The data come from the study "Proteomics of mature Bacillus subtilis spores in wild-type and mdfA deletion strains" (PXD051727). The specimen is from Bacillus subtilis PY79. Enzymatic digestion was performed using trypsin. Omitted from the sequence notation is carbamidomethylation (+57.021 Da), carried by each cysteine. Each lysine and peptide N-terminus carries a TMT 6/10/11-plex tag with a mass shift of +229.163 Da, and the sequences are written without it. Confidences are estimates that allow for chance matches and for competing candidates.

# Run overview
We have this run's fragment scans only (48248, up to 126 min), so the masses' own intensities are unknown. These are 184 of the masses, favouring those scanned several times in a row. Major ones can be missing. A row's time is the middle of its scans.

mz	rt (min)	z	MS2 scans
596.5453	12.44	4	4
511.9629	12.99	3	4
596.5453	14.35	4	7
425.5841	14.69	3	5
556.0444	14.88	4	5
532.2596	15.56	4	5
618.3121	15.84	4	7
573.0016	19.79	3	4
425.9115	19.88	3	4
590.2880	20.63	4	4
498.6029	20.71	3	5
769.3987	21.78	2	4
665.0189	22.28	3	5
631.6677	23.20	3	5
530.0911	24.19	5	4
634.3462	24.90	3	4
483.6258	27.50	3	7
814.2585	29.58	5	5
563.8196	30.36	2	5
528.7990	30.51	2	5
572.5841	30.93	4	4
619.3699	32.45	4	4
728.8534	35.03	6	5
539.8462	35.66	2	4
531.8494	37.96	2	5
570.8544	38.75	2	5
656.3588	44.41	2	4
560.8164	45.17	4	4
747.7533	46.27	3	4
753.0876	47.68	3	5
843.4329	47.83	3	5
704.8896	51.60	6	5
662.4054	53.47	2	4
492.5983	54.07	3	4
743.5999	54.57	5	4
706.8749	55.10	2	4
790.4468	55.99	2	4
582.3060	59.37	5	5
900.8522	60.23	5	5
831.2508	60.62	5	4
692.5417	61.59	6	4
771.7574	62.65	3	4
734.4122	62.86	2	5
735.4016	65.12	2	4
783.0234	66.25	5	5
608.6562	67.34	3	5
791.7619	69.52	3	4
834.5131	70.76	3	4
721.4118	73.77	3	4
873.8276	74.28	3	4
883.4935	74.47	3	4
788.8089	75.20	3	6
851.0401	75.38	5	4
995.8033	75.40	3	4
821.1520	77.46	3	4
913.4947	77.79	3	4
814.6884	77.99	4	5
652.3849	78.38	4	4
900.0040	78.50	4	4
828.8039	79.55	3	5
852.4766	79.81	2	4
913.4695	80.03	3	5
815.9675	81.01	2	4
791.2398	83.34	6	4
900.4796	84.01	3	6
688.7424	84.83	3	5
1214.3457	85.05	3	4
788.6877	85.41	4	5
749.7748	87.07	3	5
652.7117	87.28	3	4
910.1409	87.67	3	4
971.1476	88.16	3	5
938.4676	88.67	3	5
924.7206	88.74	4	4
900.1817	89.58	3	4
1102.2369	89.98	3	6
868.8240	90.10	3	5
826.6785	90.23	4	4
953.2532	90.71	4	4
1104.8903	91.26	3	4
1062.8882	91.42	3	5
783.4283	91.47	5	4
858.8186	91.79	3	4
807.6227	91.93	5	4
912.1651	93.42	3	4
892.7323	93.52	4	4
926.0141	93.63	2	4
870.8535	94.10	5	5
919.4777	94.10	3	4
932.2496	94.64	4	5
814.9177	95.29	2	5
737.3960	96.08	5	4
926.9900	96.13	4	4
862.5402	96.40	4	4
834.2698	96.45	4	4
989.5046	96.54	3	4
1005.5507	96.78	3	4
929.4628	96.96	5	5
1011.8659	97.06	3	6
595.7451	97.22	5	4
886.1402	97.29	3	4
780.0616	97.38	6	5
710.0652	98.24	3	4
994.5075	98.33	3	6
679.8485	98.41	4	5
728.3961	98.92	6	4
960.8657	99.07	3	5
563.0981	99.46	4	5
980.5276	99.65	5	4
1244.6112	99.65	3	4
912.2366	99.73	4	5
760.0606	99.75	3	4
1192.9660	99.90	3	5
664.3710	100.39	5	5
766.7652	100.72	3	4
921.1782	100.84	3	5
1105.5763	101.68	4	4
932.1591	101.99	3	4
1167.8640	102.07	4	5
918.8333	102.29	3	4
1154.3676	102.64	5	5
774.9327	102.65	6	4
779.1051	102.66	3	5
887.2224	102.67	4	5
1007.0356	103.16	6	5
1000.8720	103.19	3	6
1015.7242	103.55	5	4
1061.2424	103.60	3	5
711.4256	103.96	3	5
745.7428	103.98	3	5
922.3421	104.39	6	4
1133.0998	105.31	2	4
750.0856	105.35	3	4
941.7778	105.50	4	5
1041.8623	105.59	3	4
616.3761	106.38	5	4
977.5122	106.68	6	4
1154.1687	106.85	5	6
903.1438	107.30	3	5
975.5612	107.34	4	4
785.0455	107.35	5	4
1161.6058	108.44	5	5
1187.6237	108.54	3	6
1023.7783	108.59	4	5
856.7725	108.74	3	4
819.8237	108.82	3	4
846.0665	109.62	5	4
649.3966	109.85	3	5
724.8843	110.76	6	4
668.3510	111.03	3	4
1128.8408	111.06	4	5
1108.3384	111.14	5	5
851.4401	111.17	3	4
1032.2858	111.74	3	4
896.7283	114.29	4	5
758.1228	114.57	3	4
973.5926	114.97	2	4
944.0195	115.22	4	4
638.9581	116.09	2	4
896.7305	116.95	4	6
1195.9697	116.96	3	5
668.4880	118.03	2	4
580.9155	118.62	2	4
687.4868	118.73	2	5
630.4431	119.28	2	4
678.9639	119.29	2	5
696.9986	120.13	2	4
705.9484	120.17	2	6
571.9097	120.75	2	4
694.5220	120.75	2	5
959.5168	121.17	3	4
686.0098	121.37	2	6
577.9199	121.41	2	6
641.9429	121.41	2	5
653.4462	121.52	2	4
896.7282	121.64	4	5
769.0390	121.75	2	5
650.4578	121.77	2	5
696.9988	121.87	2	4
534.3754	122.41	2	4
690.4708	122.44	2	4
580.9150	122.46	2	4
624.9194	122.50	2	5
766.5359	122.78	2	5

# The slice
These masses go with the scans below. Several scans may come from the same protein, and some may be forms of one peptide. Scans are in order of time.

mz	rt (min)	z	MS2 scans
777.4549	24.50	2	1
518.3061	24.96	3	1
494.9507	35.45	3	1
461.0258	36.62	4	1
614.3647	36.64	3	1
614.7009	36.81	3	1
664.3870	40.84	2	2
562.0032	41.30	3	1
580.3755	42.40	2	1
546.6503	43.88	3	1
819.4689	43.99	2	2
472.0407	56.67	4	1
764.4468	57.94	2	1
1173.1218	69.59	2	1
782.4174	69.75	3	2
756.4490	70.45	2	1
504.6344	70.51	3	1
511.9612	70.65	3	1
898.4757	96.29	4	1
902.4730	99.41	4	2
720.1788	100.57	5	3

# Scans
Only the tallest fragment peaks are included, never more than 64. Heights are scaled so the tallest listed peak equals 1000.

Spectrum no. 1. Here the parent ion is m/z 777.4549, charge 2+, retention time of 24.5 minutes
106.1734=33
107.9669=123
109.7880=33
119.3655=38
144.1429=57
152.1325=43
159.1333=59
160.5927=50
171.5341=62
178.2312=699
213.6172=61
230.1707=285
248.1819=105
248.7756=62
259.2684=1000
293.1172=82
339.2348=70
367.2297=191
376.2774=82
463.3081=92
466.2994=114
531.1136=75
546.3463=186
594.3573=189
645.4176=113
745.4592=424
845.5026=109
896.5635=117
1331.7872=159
Matches:
1. HVQHLVM(+15.99)SK as its M+1 isotope, firm, 99%
From: Sporulation protein YpeB (ypeB, P38490)
Ion assignments: 376.2774 [y1 +K] | 463.3081 [y2 +S] | 367.2297 [b1 +H] | 466.2994 [b2 +V] | 594.3573 [b3 +Q] | 546.3463 [y3-CH4SO] | 645.4176 [y4-CH4SO] | 339.2348 [a1] | 230.1707 [intact tag]

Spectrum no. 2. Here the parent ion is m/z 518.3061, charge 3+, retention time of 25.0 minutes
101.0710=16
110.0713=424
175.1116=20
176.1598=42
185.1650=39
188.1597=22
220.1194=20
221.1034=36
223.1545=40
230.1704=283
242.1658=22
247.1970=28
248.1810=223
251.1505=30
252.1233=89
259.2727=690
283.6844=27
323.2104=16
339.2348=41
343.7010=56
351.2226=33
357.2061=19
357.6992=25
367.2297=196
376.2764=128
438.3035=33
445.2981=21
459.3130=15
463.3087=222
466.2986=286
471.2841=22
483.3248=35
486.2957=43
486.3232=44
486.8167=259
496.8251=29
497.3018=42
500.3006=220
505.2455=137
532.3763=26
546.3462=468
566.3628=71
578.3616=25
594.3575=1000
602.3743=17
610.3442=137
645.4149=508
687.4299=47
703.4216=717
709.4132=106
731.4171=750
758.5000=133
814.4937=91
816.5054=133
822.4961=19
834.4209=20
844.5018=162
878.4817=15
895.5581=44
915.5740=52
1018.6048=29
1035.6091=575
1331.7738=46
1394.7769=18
Matches:
1. HVQHLVM(+15.99)SK, firm, 99%
From: Sporulation protein YpeB (ypeB, P38490)
Ion assignments: 376.2764 [y1 +K] | 463.3087 [y2 +S] | 610.3442 [y3 +M(+15.99)] | 709.4132 [y4 +V] | 822.4961 [y5 +L] | 367.2297 [b1 +H] | 466.2986 [b2 +V] | 594.3575 [b3 +Q] | 731.4171 [b4 +H] | 844.5018 [b5 +L] | 445.2981 [y2-H2O] | 223.1545 [y2-H2O²⁺] | 546.3462 [y3-CH4SO] | 645.4149 [y4-CH4SO] | 758.5000 [y5-CH4SO] | 895.5581 [y6-CH4SO] | 357.2061 [b4-H2O²⁺] | 357.6992 [b4-NH3²⁺] | 339.2348 [a1] | 438.3035 [a2] | 566.3628 [a3] | 703.4216 [a4] | 816.5054 [a5] | 251.1505 [int. HL] | 101.0710 [immonium Q] | 110.0713 [immonium H] | 230.1704 [intact tag]

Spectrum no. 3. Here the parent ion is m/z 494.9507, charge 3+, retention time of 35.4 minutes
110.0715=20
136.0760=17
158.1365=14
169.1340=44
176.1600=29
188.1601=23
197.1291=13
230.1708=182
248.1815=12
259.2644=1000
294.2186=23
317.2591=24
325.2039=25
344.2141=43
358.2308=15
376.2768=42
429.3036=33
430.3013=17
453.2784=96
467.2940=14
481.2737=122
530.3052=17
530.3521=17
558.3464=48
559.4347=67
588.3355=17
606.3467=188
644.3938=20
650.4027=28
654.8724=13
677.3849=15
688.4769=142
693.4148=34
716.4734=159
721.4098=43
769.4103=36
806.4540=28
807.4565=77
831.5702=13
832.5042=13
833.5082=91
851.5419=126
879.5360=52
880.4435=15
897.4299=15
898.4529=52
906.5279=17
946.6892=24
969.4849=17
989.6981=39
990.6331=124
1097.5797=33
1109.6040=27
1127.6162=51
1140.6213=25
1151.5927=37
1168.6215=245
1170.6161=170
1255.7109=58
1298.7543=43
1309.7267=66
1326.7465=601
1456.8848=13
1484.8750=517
Matches:
1. GGHPVYLIQNR, good, 90%
From: Sporulation protein YpeB (ypeB, P38490)
Ion assignments: 530.3052 [y4] | 806.4540 [y6 +YL] | 344.2141 [b2 +GG] | 481.2737 [b3 +H] | 654.8724 [b10²⁺] | 453.2784 [a3] | 110.0715 [immonium H] | 136.0760 [immonium Y] | 230.1708 [intact tag]

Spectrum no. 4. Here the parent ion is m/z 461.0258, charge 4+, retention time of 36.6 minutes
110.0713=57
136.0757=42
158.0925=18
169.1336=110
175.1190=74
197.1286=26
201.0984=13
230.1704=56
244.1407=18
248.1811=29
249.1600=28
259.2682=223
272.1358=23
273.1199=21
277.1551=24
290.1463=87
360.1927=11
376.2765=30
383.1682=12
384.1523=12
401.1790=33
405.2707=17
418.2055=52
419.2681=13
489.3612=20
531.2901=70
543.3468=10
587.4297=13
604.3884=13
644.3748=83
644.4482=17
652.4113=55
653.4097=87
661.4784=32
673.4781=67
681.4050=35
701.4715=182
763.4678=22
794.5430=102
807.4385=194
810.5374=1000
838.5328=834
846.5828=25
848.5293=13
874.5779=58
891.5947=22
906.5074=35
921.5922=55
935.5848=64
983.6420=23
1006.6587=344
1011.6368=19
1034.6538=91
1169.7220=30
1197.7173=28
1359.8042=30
Matches:
1. KGGHPVYLIQN(+0.98)R, firm, 98%
From: Sporulation protein YpeB (ypeB, P38490)
Ion assignments: 175.1190 [y1 +R] | 290.1463 [y2 +N(+0.98)] | 418.2055 [y3 +Q] | 531.2901 [y4 +I] | 644.3748 [y5 +L] | 807.4385 [y6 +Y] | 906.5074 [y7 +V] | 587.4297 [b1 +K] | 644.4482 [b2 +G] | 701.4715 [b3 +G] | 838.5328 [b4 +H] | 935.5848 [b5 +P] | 1034.6538 [b6 +V] | 1197.7173 [b7 +Y] | 158.0925 [y1-NH3] | 272.1358 [y2-H2O] | 273.1199 [y2-NH3] | 401.1790 [y3-NH3] | 673.4781 [a3] | 810.5374 [a4] | 1006.6587 [a6] | 1169.7220 [a7] | 169.1336 [int. PV-CO] | 197.1286 [int. PV] | 249.1600 [int. YL-CO] | 277.1551 [int. YL] | 360.1927 [int. PVY] | 110.0713 [immonium H] | 136.0757 [immonium Y] | 230.1704 [intact tag]

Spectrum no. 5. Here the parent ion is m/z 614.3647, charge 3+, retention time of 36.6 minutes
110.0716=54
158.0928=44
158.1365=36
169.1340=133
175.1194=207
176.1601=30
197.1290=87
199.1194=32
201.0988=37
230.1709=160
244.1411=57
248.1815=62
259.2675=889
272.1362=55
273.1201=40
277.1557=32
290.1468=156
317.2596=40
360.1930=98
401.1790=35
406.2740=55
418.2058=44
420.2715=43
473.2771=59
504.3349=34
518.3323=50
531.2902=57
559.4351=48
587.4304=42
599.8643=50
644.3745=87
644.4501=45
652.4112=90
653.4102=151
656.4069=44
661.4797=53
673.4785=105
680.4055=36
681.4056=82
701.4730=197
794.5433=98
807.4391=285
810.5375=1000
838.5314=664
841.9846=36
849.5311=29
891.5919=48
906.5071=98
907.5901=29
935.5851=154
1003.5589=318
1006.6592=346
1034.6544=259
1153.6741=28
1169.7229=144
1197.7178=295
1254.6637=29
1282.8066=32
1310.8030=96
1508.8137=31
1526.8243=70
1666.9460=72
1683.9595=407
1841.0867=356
The same neutral mass as scan 4, in a different charge state and at about the same time. Recurring here: scan 4's b7, y1, y2, y3, y4, y5, y6 and y7.
Matches:
1. KGGHPVYLIQN(+0.98)R, firm, 98%
From: Sporulation protein YpeB (ypeB, P38490)
Ion assignments: 175.1194 [y1 +R] | 290.1468 [y2 +N(+0.98)] | 418.2058 [y3 +Q] | 531.2902 [y4 +I] | 644.3745 [y5 +L] | 807.4391 [y6 +Y] | 906.5071 [y7 +V] | 1003.5589 [y8 +P] | 1254.6637 [y11 +GGH] | 587.4304 [b1 +K] | 644.4501 [b2 +G] | 701.4730 [b3 +G] | 838.5314 [b4 +H] | 935.5851 [b5 +P] | 1034.6544 [b6 +V] | 1197.7178 [b7 +Y] | 1310.8030 [b8 +L] | 158.0928 [y1-NH3] | 272.1362 [y2-H2O] | 273.1201 [y2-NH3] | 401.1790 [y3-NH3] | 559.4351 [a1] | 673.4785 [a3] | 810.5375 [a4] | 907.5901 [a5] | 1006.6592 [a6] | 1169.7229 [a7] | 1282.8066 [a8] | 1841.0867 [p] | 360.1930 [int. PVY] | 473.2771 [int. PVYL] | 110.0716 [immonium H] | 230.1709 [intact tag]

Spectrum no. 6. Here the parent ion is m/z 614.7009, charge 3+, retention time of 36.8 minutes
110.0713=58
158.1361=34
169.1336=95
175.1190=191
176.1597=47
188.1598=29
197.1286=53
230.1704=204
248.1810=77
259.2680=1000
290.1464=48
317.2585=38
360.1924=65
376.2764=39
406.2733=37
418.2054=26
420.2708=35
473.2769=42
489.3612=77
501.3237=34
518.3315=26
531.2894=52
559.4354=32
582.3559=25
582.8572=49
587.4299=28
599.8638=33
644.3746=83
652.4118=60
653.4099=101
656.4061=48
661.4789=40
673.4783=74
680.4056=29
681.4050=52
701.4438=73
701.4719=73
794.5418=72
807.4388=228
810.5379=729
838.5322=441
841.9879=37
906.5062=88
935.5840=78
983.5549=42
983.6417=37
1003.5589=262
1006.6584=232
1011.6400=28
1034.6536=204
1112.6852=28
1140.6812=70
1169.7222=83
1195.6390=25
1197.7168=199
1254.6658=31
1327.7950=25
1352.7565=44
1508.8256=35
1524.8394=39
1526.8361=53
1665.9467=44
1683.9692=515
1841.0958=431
Matches:
1. KGGHPVYLIQN(+0.98)R as its M+1 isotope, good, 90%
From: Sporulation protein YpeB (ypeB, P38490)
Ion assignments: 175.1190 [y1 +R] | 290.1464 [y2 +N(+0.98)] | 418.2054 [y3 +Q] | 531.2894 [y4 +I] | 644.3746 [y5 +L] | 807.4388 [y6 +Y] | 906.5062 [y7 +V] | 1003.5589 [y8 +P] | 1254.6658 [y11 +GGH] | 587.4299 [b1 +K] | 701.4719 [b3 +GG] | 838.5322 [b4 +H] | 935.5840 [b5 +P] | 1034.6536 [b6 +V] | 1197.7168 [b7 +Y] | 559.4354 [a1] | 673.4783 [a3] | 810.5379 [a4] | 1006.6584 [a6] | 1169.7222 [a7] | 360.1924 [int. PVY] | 473.2769 [int. PVYL] | 110.0713 [immonium H] | 230.1704 [intact tag]

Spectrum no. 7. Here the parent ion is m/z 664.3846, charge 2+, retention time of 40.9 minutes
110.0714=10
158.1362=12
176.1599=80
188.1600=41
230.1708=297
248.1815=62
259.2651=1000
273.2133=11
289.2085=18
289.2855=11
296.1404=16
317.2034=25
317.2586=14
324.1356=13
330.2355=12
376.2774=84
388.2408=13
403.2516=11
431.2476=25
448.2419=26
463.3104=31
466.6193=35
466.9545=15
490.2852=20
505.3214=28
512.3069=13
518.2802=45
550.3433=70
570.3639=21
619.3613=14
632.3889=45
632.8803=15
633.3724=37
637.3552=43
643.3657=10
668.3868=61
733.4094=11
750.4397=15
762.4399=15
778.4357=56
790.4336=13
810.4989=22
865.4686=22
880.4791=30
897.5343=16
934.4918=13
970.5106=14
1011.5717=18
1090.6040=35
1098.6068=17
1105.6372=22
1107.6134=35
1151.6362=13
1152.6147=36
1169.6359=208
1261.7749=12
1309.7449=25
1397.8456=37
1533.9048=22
Matches:
1. SNSFISSK, firm, 99%
From: Spore coat protein B (cotB, P07789)
Ion assignments: 376.2774 [y1 +K] | 463.3104 [y2 +S] | 550.3433 [y3 +S] | 810.4989 [y5 +FI] | 897.5343 [y6 +S] | 1011.5717 [y7 +N] | 317.2034 [b1 +S] | 431.2476 [b2 +N] | 518.2802 [b3 +S] | 778.4357 [b5 +FI] | 865.4686 [b6 +S] | 934.4918 [b7-H2O] | 289.2085 [a1] | 403.2516 [a2] | 490.2852 [a3] | 750.4397 [a5] | 230.1708 [intact tag]

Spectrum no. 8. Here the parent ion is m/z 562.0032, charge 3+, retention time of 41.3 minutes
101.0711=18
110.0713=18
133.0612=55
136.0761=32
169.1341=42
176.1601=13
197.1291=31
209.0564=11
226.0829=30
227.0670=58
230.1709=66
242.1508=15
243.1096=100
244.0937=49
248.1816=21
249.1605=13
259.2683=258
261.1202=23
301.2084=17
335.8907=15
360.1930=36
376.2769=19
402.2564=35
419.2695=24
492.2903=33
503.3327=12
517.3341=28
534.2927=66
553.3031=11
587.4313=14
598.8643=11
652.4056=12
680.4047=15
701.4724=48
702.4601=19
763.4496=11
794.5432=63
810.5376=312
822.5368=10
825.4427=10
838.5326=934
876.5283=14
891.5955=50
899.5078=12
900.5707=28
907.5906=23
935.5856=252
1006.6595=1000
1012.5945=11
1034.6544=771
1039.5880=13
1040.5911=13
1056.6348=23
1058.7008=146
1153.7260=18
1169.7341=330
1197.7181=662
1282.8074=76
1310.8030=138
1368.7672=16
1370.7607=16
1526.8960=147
Compared with scan 5, the neutral mass is about 157.08 Da lighter. Recurring here: that scan's b1, b3, b4, b5, b6, b7 and b8. Shifted by that mass: scan 5's y2 to 133.0612 (y1 here), y3 to 261.1202 (y2 here).
Matches:
1. KGGHPVYLIQN, firm, 99%
From: Sporulation protein YpeB (ypeB, P38490)
Ion assignments: 133.0612 [y1 +N] | 261.1202 [y2 +Q] | 587.4313 [b1 +K] | 701.4724 [b3 +GG] | 838.5326 [b4 +H] | 935.5856 [b5 +P] | 1034.6544 [b6 +V] | 1197.7181 [b7 +Y] | 1310.8030 [b8 +L] | 243.1096 [y2-H2O] | 244.0937 [y2-NH3] | 810.5376 [a4] | 907.5906 [a5] | 1006.6595 [a6] | 1282.8074 [a8] | 169.1341 [int. PV-CO] | 197.1291 [int. PV] | 242.1508 [int. IQ] | 360.1930 [int. PVY] | 101.0711 [immonium Q] | 110.0713 [immonium H] | 136.0761 [immonium Y] | 230.1709 [intact tag]

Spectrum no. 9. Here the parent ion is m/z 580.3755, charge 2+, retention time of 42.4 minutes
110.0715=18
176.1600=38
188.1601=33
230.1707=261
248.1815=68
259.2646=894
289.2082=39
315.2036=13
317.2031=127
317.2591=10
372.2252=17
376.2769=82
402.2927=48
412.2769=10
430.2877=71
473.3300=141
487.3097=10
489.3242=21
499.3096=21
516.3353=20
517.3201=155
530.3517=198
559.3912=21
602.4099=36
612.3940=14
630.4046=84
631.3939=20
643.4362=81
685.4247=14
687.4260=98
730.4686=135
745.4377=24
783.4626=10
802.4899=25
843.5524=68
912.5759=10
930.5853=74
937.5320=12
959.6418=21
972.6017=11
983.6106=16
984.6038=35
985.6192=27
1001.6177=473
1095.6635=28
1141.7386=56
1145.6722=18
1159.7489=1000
Matches:
1. SISLGPK, good, 95%
From: Spore coat protein B (cotB, P07789)
Ion assignments: 376.2769 [y1 +K] | 473.3300 [y2 +P] | 530.3517 [y3 +G] | 643.4362 [y4 +L] | 730.4686 [y5 +S] | 843.5524 [y6 +I] | 317.2031 [b1 +S] | 430.2877 [b2 +I] | 517.3201 [b3 +S] | 630.4046 [b4 +L] | 687.4260 [b5 +G] | 412.2769 [b2-H2O] | 499.3096 [b3-H2O] | 612.3940 [b4-H2O] | 289.2082 [a1] | 402.2927 [a2] | 489.3242 [a3] | 602.4099 [a4] | 1159.7489 [p] | 230.1707 [intact tag]

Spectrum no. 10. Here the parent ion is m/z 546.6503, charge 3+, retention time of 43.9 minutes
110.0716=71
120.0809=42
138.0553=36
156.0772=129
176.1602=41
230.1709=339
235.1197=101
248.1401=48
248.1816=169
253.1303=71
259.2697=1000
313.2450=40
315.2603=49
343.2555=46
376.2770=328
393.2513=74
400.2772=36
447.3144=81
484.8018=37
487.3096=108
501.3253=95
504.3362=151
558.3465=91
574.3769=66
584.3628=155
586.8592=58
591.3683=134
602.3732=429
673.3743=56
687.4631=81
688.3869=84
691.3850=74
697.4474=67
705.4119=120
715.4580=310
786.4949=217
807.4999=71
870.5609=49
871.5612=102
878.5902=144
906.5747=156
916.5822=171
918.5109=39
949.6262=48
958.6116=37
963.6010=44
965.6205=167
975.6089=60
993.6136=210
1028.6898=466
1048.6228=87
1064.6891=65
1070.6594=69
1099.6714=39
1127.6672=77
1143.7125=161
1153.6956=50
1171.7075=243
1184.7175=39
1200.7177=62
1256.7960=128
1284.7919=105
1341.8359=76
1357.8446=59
Matches:
1. IGTTLAM(+15.99)NSQK, firm, 99%
From: Sporulation protein YpeB (ypeB, P38490)
Ion assignments: 376.2770 [y1 +K] | 504.3362 [y2 +Q] | 591.3683 [y3 +S] | 705.4119 [y4 +N] | 343.2555 [b1 +I] | 400.2772 [b2 +G] | 501.3253 [b3 +T] | 602.3732 [b4 +T] | 715.4580 [b5 +L] | 786.4949 [b6 +A] | 487.3096 [y2-NH3] | 688.3869 [y4-NH3] | 584.3628 [b4-H2O] | 697.4474 [b5-H2O] | 315.2603 [a1] | 574.3769 [a4] | 687.4631 [a5] | 230.1709 [intact tag]

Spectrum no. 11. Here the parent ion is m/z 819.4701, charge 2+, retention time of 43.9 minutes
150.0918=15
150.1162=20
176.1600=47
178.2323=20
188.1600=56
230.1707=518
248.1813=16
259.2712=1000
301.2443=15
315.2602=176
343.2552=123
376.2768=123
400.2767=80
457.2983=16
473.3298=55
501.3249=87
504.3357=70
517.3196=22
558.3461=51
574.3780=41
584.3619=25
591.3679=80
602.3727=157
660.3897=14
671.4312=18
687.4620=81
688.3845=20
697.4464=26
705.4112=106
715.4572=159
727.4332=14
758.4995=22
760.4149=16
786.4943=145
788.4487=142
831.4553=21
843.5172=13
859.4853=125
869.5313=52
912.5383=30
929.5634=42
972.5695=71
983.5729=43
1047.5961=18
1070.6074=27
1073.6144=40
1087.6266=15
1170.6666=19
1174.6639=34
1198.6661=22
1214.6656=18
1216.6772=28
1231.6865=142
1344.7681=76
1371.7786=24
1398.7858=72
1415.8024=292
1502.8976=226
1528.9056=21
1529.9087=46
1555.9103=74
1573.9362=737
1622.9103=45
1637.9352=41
The same neutral mass as scan 10, at another charge and at about the same time. The peaks in common include that scan's b3, b4, b5, b6, y1, y2, y3 and y4.
Matches:
1. IGTTLAM(+15.99)NSQK, firm, 99%
From: Sporulation protein YpeB (ypeB, P38490)
Ion assignments: 376.2768 [y1 +K] | 504.3357 [y2 +Q] | 591.3679 [y3 +S] | 705.4112 [y4 +N] | 343.2552 [b1 +I] | 400.2767 [b2 +G] | 501.3249 [b3 +T] | 602.3727 [b4 +T] | 715.4572 [b5 +L] | 786.4943 [b6 +A] | 688.3845 [y4-NH3] | 788.4487 [y5-CH4SO] | 859.4853 [y6-CH4SO] | 972.5695 [y7-CH4SO] | 1073.6144 [y8-CH4SO] | 1174.6639 [y9-CH4SO] | 1231.6865 [y10-CH4SO] | 584.3619 [b4-H2O] | 697.4464 [b5-H2O] | 869.5313 [b7-CH4SO] | 983.5729 [b8-CH4SO] | 1070.6074 [b9-CH4SO] | 1198.6661 [b10-CH4SO] | 315.2602 [a1] | 473.3298 [a3] | 574.3780 [a4] | 687.4620 [a5] | 758.4995 [a6] | 1637.9352 [p] | 230.1707 [intact tag]

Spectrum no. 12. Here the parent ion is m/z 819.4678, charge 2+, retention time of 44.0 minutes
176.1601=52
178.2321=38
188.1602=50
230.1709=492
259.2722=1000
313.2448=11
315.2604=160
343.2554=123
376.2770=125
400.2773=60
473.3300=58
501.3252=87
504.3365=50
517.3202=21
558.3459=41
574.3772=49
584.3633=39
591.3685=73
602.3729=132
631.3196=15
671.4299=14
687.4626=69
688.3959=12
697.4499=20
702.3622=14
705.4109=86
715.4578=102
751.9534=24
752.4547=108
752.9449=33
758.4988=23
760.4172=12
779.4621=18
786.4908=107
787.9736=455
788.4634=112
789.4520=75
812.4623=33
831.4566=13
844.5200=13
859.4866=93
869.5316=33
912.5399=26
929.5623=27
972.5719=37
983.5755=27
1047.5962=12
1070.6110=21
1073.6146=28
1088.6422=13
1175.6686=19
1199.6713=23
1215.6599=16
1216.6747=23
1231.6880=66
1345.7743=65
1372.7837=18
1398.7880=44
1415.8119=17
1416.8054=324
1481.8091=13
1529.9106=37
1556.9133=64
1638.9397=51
The same precursor as scan 11 and at about the same time. The peaks in common include scan 11's b3, b4, b5, b6, y1, y2, y3 and y4.
Matches:
1. IGTTLAM(+15.99)NSQK, firm, 99%
From: Sporulation protein YpeB (ypeB, P38490)
Ion assignments: 376.2770 [y1 +K] | 504.3365 [y2 +Q] | 591.3685 [y3 +S] | 705.4109 [y4 +N] | 343.2554 [b1 +I] | 400.2773 [b2 +G] | 501.3252 [b3 +T] | 602.3729 [b4 +T] | 715.4578 [b5 +L] | 786.4908 [b6 +A] | 859.4866 [y6-CH4SO] | 972.5719 [y7-CH4SO] | 1073.6146 [y8-CH4SO] | 1231.6880 [y10-CH4SO] | 584.3633 [b4-H2O] | 697.4499 [b5-H2O] | 869.5316 [b7-CH4SO] | 983.5755 [b8-CH4SO] | 1070.6110 [b9-CH4SO] | 315.2604 [a1] | 473.3300 [a3] | 574.3772 [a4] | 687.4626 [a5] | 758.4988 [a6] | 230.1709 [intact tag]

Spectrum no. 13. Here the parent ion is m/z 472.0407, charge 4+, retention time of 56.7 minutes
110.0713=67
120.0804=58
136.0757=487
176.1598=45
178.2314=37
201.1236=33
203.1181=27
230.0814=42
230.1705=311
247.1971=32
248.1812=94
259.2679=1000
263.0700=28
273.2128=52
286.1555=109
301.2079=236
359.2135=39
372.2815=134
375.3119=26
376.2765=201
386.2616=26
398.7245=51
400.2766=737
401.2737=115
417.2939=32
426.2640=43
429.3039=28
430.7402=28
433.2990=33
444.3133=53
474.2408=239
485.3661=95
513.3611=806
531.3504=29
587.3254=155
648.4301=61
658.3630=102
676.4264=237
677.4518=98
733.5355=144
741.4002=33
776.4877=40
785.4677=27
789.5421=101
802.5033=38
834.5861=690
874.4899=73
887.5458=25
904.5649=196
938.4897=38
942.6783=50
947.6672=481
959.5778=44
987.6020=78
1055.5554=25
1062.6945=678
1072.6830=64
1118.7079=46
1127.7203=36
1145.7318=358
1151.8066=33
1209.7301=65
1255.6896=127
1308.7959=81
Matches:
1. AVIYM(+15.99)DITKK, firm, 99%
From: Sporulation protein YpeB (ypeB, P38490)
Ion assignments: 376.2765 [y1 +K] | 733.5355 [y2 +K] | 834.5861 [y3 +T] | 947.6672 [y4 +I] | 1062.6945 [y5 +D] | 1209.7301 [y6 +M(+15.99)] | 301.2079 [b1 +A] | 400.2766 [b2 +V] | 513.3611 [b3 +I] | 676.4264 [b4 +Y] | 938.4897 [b6 +M(+15.99)D] | 1145.7318 [y6-CH4SO] | 1308.7959 [y7-CH4SO] | 874.4899 [b6-CH4SO] | 273.2128 [a1] | 372.2815 [a2] | 485.3661 [a3] | 648.4301 [a4] | 263.0700 [int. M(+15.99)D] | 136.0757 [immonium Y] | 230.1705 [intact tag]

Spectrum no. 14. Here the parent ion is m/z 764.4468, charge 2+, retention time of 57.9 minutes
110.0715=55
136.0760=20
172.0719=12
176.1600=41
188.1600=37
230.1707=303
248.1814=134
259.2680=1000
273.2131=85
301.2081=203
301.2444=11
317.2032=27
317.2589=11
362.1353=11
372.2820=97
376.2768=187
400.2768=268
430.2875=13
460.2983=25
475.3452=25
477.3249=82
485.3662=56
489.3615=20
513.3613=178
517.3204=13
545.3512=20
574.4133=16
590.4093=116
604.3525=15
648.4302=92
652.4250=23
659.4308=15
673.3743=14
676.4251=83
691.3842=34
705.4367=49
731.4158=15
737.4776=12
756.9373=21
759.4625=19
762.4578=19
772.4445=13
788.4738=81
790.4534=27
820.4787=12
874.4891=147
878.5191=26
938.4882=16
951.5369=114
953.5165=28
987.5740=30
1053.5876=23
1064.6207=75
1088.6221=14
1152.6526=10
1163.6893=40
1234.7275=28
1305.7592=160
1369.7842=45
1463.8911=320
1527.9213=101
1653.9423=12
Relative to scan 13, this peptide measures about 357.25 Da lighter. The peaks in common include that scan's b1, b2, b3, b4, b6 and y1. Moved by the same mass: scan 13's y3 to 477.3249 (y2 here), y4 to 590.4093 (y3 here), y5 to 705.4367 (y4 here).
Matches:
1. AVIYM(+15.99)DITK, firm, 99%
From: Sporulation protein YpeB (ypeB, P38490)
Ion assignments: 376.2768 [y1 +K] | 477.3249 [y2 +T] | 590.4093 [y3 +I] | 705.4367 [y4 +D] | 301.2081 [b1 +A] | 400.2768 [b2 +V] | 513.3613 [b3 +I] | 676.4251 [b4 +Y] | 938.4882 [b6 +M(+15.99)D] | 460.2983 [y2-NH3] | 788.4738 [y5-CH4SO] | 951.5369 [y6-CH4SO] | 1064.6207 [y7-CH4SO] | 1163.6893 [y8-CH4SO] | 759.4625 [b5-CH4SO] | 874.4891 [b6-CH4SO] | 987.5740 [b7-CH4SO] | 1088.6221 [b8-CH4SO] | 273.2131 [a1] | 372.2820 [a2] | 485.3662 [a3] | 648.4302 [a4] | 136.0760 [immonium Y] | 230.1707 [intact tag]
Further peaks fit a co-eluting peptide: SLSSSVYVVK [z=2] - 430.2875 [b2] | 475.3452 [y2] | 517.3204 [b3] | 574.4133 [y3] | 604.3525 [b4] | 691.3842 [b5] | 737.4776 [y4] | 790.4534 [b6] | 953.5165 [b7]

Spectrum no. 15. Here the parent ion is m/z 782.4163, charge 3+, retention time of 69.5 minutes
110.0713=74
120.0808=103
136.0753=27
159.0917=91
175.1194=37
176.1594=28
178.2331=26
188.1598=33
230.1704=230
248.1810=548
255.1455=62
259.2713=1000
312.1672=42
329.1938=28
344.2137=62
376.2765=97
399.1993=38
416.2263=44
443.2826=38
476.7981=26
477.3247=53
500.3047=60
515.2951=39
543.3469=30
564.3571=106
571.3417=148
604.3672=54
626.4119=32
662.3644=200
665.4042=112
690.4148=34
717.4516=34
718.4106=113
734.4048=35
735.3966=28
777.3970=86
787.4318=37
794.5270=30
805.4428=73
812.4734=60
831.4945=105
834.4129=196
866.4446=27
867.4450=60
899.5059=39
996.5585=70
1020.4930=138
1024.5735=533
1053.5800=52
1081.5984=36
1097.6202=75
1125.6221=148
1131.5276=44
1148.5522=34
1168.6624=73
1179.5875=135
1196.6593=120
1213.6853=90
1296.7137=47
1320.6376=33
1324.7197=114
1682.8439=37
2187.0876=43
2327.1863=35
Matches:
1. NVGAFSTGTDLGPSFTSTK, firm, 99%
From: Sporulation protein YpeB (ypeB, P38490)
Ion assignments: 376.2765 [y1 +K] | 477.3247 [y2 +T] | 564.3571 [y3 +S] | 665.4042 [y4 +T] | 812.4734 [y5 +F] | 899.5059 [y6 +S] | 996.5585 [y7 +P] | 1053.5800 [y8 +G] | 344.2137 [b1 +N] | 443.2826 [b2 +V] | 500.3047 [b3 +G] | 571.3417 [b4 +A] | 718.4106 [b5 +F] | 805.4428 [b6 +S] | 1179.5875 [b10] | 787.4318 [b6-H2O] | 543.3469 [a4] | 690.4148 [a5] | 120.0808 [immonium F] | 230.1704 [intact tag]

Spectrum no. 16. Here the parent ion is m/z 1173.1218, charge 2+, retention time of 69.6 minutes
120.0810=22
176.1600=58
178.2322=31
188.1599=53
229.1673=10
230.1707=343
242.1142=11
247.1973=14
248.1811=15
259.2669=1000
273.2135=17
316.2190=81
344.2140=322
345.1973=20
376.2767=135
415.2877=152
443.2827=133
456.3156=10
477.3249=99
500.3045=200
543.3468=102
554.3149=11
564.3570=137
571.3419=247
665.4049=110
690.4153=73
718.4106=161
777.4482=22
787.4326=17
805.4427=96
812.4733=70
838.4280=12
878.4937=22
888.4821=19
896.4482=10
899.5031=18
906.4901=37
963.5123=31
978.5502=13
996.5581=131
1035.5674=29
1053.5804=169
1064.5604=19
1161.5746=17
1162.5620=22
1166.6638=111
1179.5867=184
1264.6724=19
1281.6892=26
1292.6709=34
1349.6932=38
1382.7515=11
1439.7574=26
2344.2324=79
Same neutral mass as scan 15, in a different charge state and at about the same time. Recurring here: that scan's y1, y2, y3, y4, y5, y6, y7 and y8.
Matches:
1. NVGAFSTGTDLGPSFTSTK, firm, 99%
From: Sporulation protein YpeB (ypeB, P38490)
Ion assignments: 376.2767 [y1 +K] | 477.3249 [y2 +T] | 564.3570 [y3 +S] | 665.4049 [y4 +T] | 812.4733 [y5 +F] | 899.5031 [y6 +S] | 996.5581 [y7 +P] | 1053.5804 [y8 +G] | 1166.6638 [y9 +L] | 1281.6892 [y10 +D] | 1382.7515 [y11 +T] | 1439.7574 [y12 +G] | 344.2140 [b1 +N] | 443.2827 [b2 +V] | 500.3045 [b3 +G] | 571.3419 [b4 +A] | 718.4106 [b5 +F] | 805.4427 [b6 +S] | 906.4901 [b7 +T] | 963.5123 [b8 +G] | 1064.5604 [b9 +T] | 1179.5867 [b10 +D] | 1292.6709 [b11 +L] | 1349.6932 [b12 +G] | 978.5502 [y7-H2O] | 1035.5674 [y8-H2O] | 1264.6724 [y10-NH3] | 554.3149 [b4-NH3] | 787.4326 [b6-H2O] | 888.4821 [b7-H2O] | 1161.5746 [b10-H2O] | 1162.5620 [b10-NH3] | 316.2190 [a1] | 415.2877 [a2] | 543.3468 [a4] | 690.4153 [a5] | 777.4482 [a6] | 878.4937 [a7] | 242.1142 [int. GPS] | 120.0810 [immonium F] | 230.1707 [intact tag]

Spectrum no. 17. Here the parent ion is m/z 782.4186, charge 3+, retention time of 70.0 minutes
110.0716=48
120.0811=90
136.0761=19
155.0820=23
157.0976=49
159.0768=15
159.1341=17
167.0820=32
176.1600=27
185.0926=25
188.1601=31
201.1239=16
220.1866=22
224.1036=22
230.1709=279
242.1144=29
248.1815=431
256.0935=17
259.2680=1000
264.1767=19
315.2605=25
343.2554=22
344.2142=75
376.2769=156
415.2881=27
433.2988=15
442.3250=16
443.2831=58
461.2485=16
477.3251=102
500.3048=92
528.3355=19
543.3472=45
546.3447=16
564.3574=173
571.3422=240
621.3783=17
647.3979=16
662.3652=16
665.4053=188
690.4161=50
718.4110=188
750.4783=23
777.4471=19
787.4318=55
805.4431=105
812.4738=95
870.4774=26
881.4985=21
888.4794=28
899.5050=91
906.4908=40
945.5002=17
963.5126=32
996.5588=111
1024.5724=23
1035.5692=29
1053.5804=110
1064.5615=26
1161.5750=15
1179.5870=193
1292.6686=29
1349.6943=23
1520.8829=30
Same neutral mass as scan 16, at another charge and at about the same time. Shared peaks include that scan's y1, y2, y3, y4, y5, y6, y7 and y8.
Matches:
1. NVGAFSTGTDLGPSFTSTK, firm, 99%
From: Sporulation protein YpeB (ypeB, P38490)
Ion assignments: 376.2769 [y1 +K] | 477.3251 [y2 +T] | 564.3574 [y3 +S] | 665.4053 [y4 +T] | 812.4738 [y5 +F] | 899.5050 [y6 +S] | 996.5588 [y7 +P] | 1053.5804 [y8 +G] | 344.2142 [b1 +N] | 443.2831 [b2 +V] | 500.3048 [b3 +G] | 571.3422 [b4 +A] | 718.4110 [b5 +F] | 805.4431 [b6 +S] | 906.4908 [b7 +T] | 963.5126 [b8 +G] | 1064.5615 [b9 +T] | 1179.5870 [b10 +D] | 1292.6686 [b11 +L] | 1349.6943 [b12 +G] | 546.3447 [y3-H2O] | 647.3979 [y4-H2O] | 881.4985 [y6-H2O] | 1035.5692 [y8-H2O] | 787.4318 [b6-H2O] | 888.4794 [b7-H2O] | 945.5002 [b8-H2O] | 1161.5750 [b10-H2O] | 415.2881 [a2] | 543.3472 [a4] | 690.4161 [a5] | 777.4471 [a6] | 155.0820 [int. GP] | 157.0976 [int. VG] | 159.0768 [int. TG] | 167.0820 [int. PS-H2O] | 185.0926 [int. PS] | 224.1036 [int. GPS-H2O] | 242.1144 [int. GPS] | 120.0811 [immonium F] | 230.1709 [intact tag]

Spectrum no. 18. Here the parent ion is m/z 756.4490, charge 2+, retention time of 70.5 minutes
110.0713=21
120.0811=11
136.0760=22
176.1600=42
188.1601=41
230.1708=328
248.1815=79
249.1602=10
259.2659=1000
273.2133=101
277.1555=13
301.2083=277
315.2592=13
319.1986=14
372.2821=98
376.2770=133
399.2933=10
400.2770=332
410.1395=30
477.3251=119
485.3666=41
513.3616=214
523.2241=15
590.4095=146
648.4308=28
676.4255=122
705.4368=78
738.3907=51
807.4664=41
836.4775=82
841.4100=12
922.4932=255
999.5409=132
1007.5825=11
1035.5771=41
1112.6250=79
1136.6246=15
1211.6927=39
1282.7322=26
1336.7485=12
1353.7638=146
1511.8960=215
Relative to scan 14, the neutral mass is about 16.00 Da lighter. Shared peaks include that scan's b1, b2, b3, b4, y1, y2, y3 and y4. Moved by the same mass: scan 14's b6 to 922.4932.
Matches:
1. AVIYMDITK, firm, 99%
From: Sporulation protein YpeB (ypeB, P38490)
Ion assignments: 376.2770 [y1 +K] | 477.3251 [y2 +T] | 590.4095 [y3 +I] | 705.4368 [y4 +D] | 836.4775 [y5 +M] | 999.5409 [y6 +Y] | 1112.6250 [y7 +I] | 1211.6927 [y8 +V] | 301.2083 [b1 +A] | 400.2770 [b2 +V] | 513.3616 [b3 +I] | 676.4255 [b4 +Y] | 807.4664 [b5 +M] | 922.4932 [b6 +D] | 1035.5771 [b7 +I] | 1136.6246 [b8 +T] | 273.2133 [a1] | 372.2821 [a2] | 485.3666 [a3] | 648.4308 [a4] | 1007.5825 [a7] | 1511.8960 [p] | 249.1602 [int. IY-CO] | 277.1555 [int. IY] | 410.1395 [int. YMD] | 523.2241 [int. IYMD] | 136.0760 [immonium Y] | 230.1708 [intact tag]

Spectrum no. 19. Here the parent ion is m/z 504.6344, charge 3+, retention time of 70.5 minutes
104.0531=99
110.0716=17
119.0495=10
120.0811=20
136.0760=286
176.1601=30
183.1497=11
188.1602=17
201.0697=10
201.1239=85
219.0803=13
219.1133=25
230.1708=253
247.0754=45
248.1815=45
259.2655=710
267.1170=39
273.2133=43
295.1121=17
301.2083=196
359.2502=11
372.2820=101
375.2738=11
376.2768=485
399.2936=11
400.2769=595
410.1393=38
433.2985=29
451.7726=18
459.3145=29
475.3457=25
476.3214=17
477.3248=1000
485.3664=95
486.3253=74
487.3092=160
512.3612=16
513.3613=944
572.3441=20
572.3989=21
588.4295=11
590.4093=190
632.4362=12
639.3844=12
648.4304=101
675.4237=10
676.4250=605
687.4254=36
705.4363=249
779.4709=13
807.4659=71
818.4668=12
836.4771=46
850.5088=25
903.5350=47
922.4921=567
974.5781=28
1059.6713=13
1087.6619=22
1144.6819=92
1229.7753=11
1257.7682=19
The same neutral mass as scan 18, in a different charge state and at about the same time. Shared peaks include that scan's b4, b5, b6, y1, y2, y3, y4 and y5.
Matches:
1. AVIYMDITK, firm, 99%
From: Sporulation protein YpeB (ypeB, P38490)
Ion assignments: 376.2768 [y1 +K] | 477.3248 [y2 +T] | 590.4093 [y3 +I] | 705.4363 [y4 +D] | 836.4771 [y5 +M] | 301.2083 [b1 +A] | 400.2769 [b2 +V] | 513.3613 [b3 +I] | 676.4250 [b4 +Y] | 807.4659 [b5 +M] | 922.4921 [b6 +D] | 359.2502 [y1-NH3] | 459.3145 [y2-H2O] | 572.3989 [y3-H2O] | 687.4254 [y4-H2O] | 818.4668 [y5-H2O] | 273.2133 [a1] | 372.2820 [a2] | 485.3664 [a3] | 648.4304 [a4] | 779.4709 [a5] | 219.0803 [int. MD-CO] | 247.0754 [int. MD] | 267.1170 [int. YM-CO] | 295.1121 [int. YM] | 410.1393 [int. YMD] | 104.0531 [immonium M] | 136.0760 [immonium Y] | 230.1708 [intact tag]

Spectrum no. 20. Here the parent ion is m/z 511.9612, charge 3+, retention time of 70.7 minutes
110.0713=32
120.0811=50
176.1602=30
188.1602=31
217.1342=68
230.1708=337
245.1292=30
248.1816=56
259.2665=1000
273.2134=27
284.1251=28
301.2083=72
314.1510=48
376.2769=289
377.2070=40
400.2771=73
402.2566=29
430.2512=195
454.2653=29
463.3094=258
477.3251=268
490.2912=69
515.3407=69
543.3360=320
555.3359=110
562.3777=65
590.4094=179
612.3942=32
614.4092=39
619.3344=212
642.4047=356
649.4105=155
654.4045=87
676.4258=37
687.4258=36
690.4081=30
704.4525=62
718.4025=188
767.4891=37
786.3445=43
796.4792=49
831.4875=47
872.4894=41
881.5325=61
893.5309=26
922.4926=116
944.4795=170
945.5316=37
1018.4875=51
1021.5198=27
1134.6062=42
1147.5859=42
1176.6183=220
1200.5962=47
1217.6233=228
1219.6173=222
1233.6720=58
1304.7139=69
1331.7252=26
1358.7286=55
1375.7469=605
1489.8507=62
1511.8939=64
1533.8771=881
Matches:
1. AVIYMDITK and a sodium ion in place of a proton (+21.982 Da), position not fixed by the fragments, tentative, 40%
From: Sporulation protein YpeB (ypeB, P38490), if the peptide is right
Ion assignments: 376.2769 [y1 +K] | 477.3251 [y2 +T] | 590.4094 [y3 +I] | 1021.5198 [y6 +YMD(+21.98)] | 1134.6062 [y7 +I] | 1233.6720 [y8 +V] | 301.2083 [b1 +A] | 400.2771 [b2 +V] | 676.4258 [b4 +IY] | 944.4795 [b6 +MD(+21.98)] | 273.2134 [a1] | 1533.8771 [p] | 230.1708 [intact tag]

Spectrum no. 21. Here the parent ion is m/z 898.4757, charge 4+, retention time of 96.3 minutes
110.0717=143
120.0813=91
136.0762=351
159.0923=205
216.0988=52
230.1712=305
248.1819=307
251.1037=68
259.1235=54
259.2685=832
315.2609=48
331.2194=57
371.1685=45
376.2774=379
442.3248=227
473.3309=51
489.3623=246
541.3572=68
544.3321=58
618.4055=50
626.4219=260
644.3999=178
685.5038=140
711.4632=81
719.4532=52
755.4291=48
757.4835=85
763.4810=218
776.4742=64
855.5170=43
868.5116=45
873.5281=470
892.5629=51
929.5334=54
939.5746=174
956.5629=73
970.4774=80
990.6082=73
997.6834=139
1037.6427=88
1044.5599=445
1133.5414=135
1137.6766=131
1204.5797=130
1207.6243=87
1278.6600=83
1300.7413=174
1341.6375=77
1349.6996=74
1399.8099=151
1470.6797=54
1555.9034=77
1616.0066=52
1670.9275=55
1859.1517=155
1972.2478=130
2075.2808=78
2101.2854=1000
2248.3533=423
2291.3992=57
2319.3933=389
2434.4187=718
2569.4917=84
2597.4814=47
Matches:
1. LVW(+15.99)LGDDYAALNTNEDGVVYFNIHHIK, good, 90%
From: Spore coat protein B (cotB, P07789)
Ion assignments: 376.2774 [y1 +K] | 489.3623 [y2 +I] | 626.4219 [y3 +H] | 763.4810 [y4 +H] | 990.6082 [y6 +NI] | 1137.6766 [y7 +F] | 1300.7413 [y8 +Y] | 1399.8099 [y9 +V] | 1555.9034 [y11 +GV] | 1670.9275 [y12 +D] | 442.3248 [b2 +LV] | 644.3999 [b3 +W(+15.99)] | 757.4835 [b4 +L] | 929.5334 [b6 +GD] | 1044.5599 [b7 +D] | 1207.6243 [b8 +Y] | 1278.6600 [b9 +A] | 1349.6996 [b10 +A] | 315.2609 [a1] | 110.0717 [immonium H] | 120.0813 [immonium F] | 136.0762 [immonium Y] | 159.0923 [immonium W] | 230.1712 [intact tag]

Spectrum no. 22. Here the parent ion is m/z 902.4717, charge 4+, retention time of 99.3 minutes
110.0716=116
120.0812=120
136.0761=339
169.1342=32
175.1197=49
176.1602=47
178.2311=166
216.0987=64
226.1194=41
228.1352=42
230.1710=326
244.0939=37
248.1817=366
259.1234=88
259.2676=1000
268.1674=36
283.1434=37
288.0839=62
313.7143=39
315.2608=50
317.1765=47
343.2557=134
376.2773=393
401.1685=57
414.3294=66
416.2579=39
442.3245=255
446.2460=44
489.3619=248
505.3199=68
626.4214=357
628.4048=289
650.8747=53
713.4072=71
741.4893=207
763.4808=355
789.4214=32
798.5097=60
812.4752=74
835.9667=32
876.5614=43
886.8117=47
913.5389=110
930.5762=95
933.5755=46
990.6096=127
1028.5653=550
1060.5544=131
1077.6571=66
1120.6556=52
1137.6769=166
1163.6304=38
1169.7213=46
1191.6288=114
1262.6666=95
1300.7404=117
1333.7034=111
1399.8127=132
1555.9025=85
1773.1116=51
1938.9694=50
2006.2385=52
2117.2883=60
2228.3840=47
Matches: unknown

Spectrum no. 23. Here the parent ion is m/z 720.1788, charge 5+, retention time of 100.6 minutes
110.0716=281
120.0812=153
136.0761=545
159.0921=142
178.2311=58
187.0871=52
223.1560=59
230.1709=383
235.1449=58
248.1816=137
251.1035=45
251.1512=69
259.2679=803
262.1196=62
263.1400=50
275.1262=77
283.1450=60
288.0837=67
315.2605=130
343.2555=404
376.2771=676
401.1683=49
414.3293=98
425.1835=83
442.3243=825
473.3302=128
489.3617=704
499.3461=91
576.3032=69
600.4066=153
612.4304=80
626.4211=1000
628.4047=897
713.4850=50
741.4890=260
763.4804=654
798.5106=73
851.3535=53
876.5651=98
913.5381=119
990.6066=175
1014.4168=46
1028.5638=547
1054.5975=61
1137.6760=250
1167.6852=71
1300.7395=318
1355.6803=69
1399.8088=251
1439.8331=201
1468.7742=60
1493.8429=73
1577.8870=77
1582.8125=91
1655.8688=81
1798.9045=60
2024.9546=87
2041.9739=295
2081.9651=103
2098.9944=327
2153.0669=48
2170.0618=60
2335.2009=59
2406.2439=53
Matches: unidentified

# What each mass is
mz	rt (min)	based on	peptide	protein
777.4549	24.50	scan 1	HVQHLVM(+15.99)SK as its M+1 isotope	ypeB
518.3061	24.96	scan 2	HVQHLVM(+15.99)SK	ypeB
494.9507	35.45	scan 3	GGHPVYLIQNR	ypeB
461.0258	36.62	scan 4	KGGHPVYLIQN(+0.98)R	ypeB
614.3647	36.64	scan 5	KGGHPVYLIQN(+0.98)R	ypeB
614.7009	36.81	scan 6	KGGHPVYLIQN(+0.98)R as its M+1 isotope	ypeB
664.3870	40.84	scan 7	SNSFISSK	cotB
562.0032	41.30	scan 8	KGGHPVYLIQN	ypeB
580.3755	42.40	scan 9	SISLGPK	cotB
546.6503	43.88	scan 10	IGTTLAM(+15.99)NSQK	ypeB
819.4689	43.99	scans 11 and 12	IGTTLAM(+15.99)NSQK	ypeB
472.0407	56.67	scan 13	AVIYM(+15.99)DITKK	ypeB
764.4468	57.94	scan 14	AVIYM(+15.99)DITK	ypeB
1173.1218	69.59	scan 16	NVGAFSTGTDLGPSFTSTK	ypeB
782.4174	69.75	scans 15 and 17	NVGAFSTGTDLGPSFTSTK	ypeB
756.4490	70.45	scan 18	AVIYMDITK	ypeB
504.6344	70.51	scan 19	AVIYMDITK	ypeB
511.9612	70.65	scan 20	AVIYMDITK, carrying a sodium ion in place of a proton (+21.982 Da) at an undetermined site (only a guess)	ypeB, if the peptide is right
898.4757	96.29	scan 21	LVW(+15.99)LGDDYAALNTNEDGVVYFNIHHIK	cotB
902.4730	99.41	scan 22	no label	-
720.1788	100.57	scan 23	no label	-

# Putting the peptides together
- Scans 1, 2, 3, 4, 5, 6, 8, 10, 11, 12, 13, 14, 15, 16, 17, 18 and 19: 8 peptides of Sporulation protein YpeB (ypeB, P38490). These scans cover residues 57-67, 148-156, 188-206 and 265-285 of its 450 residues. Scan 20 may belong here too.
- Scans 7, 9 and 21: 3 peptides of Spore coat protein B (cotB, P07789). These scans cover residues 117-143, 220-226 and 248-255 of its 380 residues.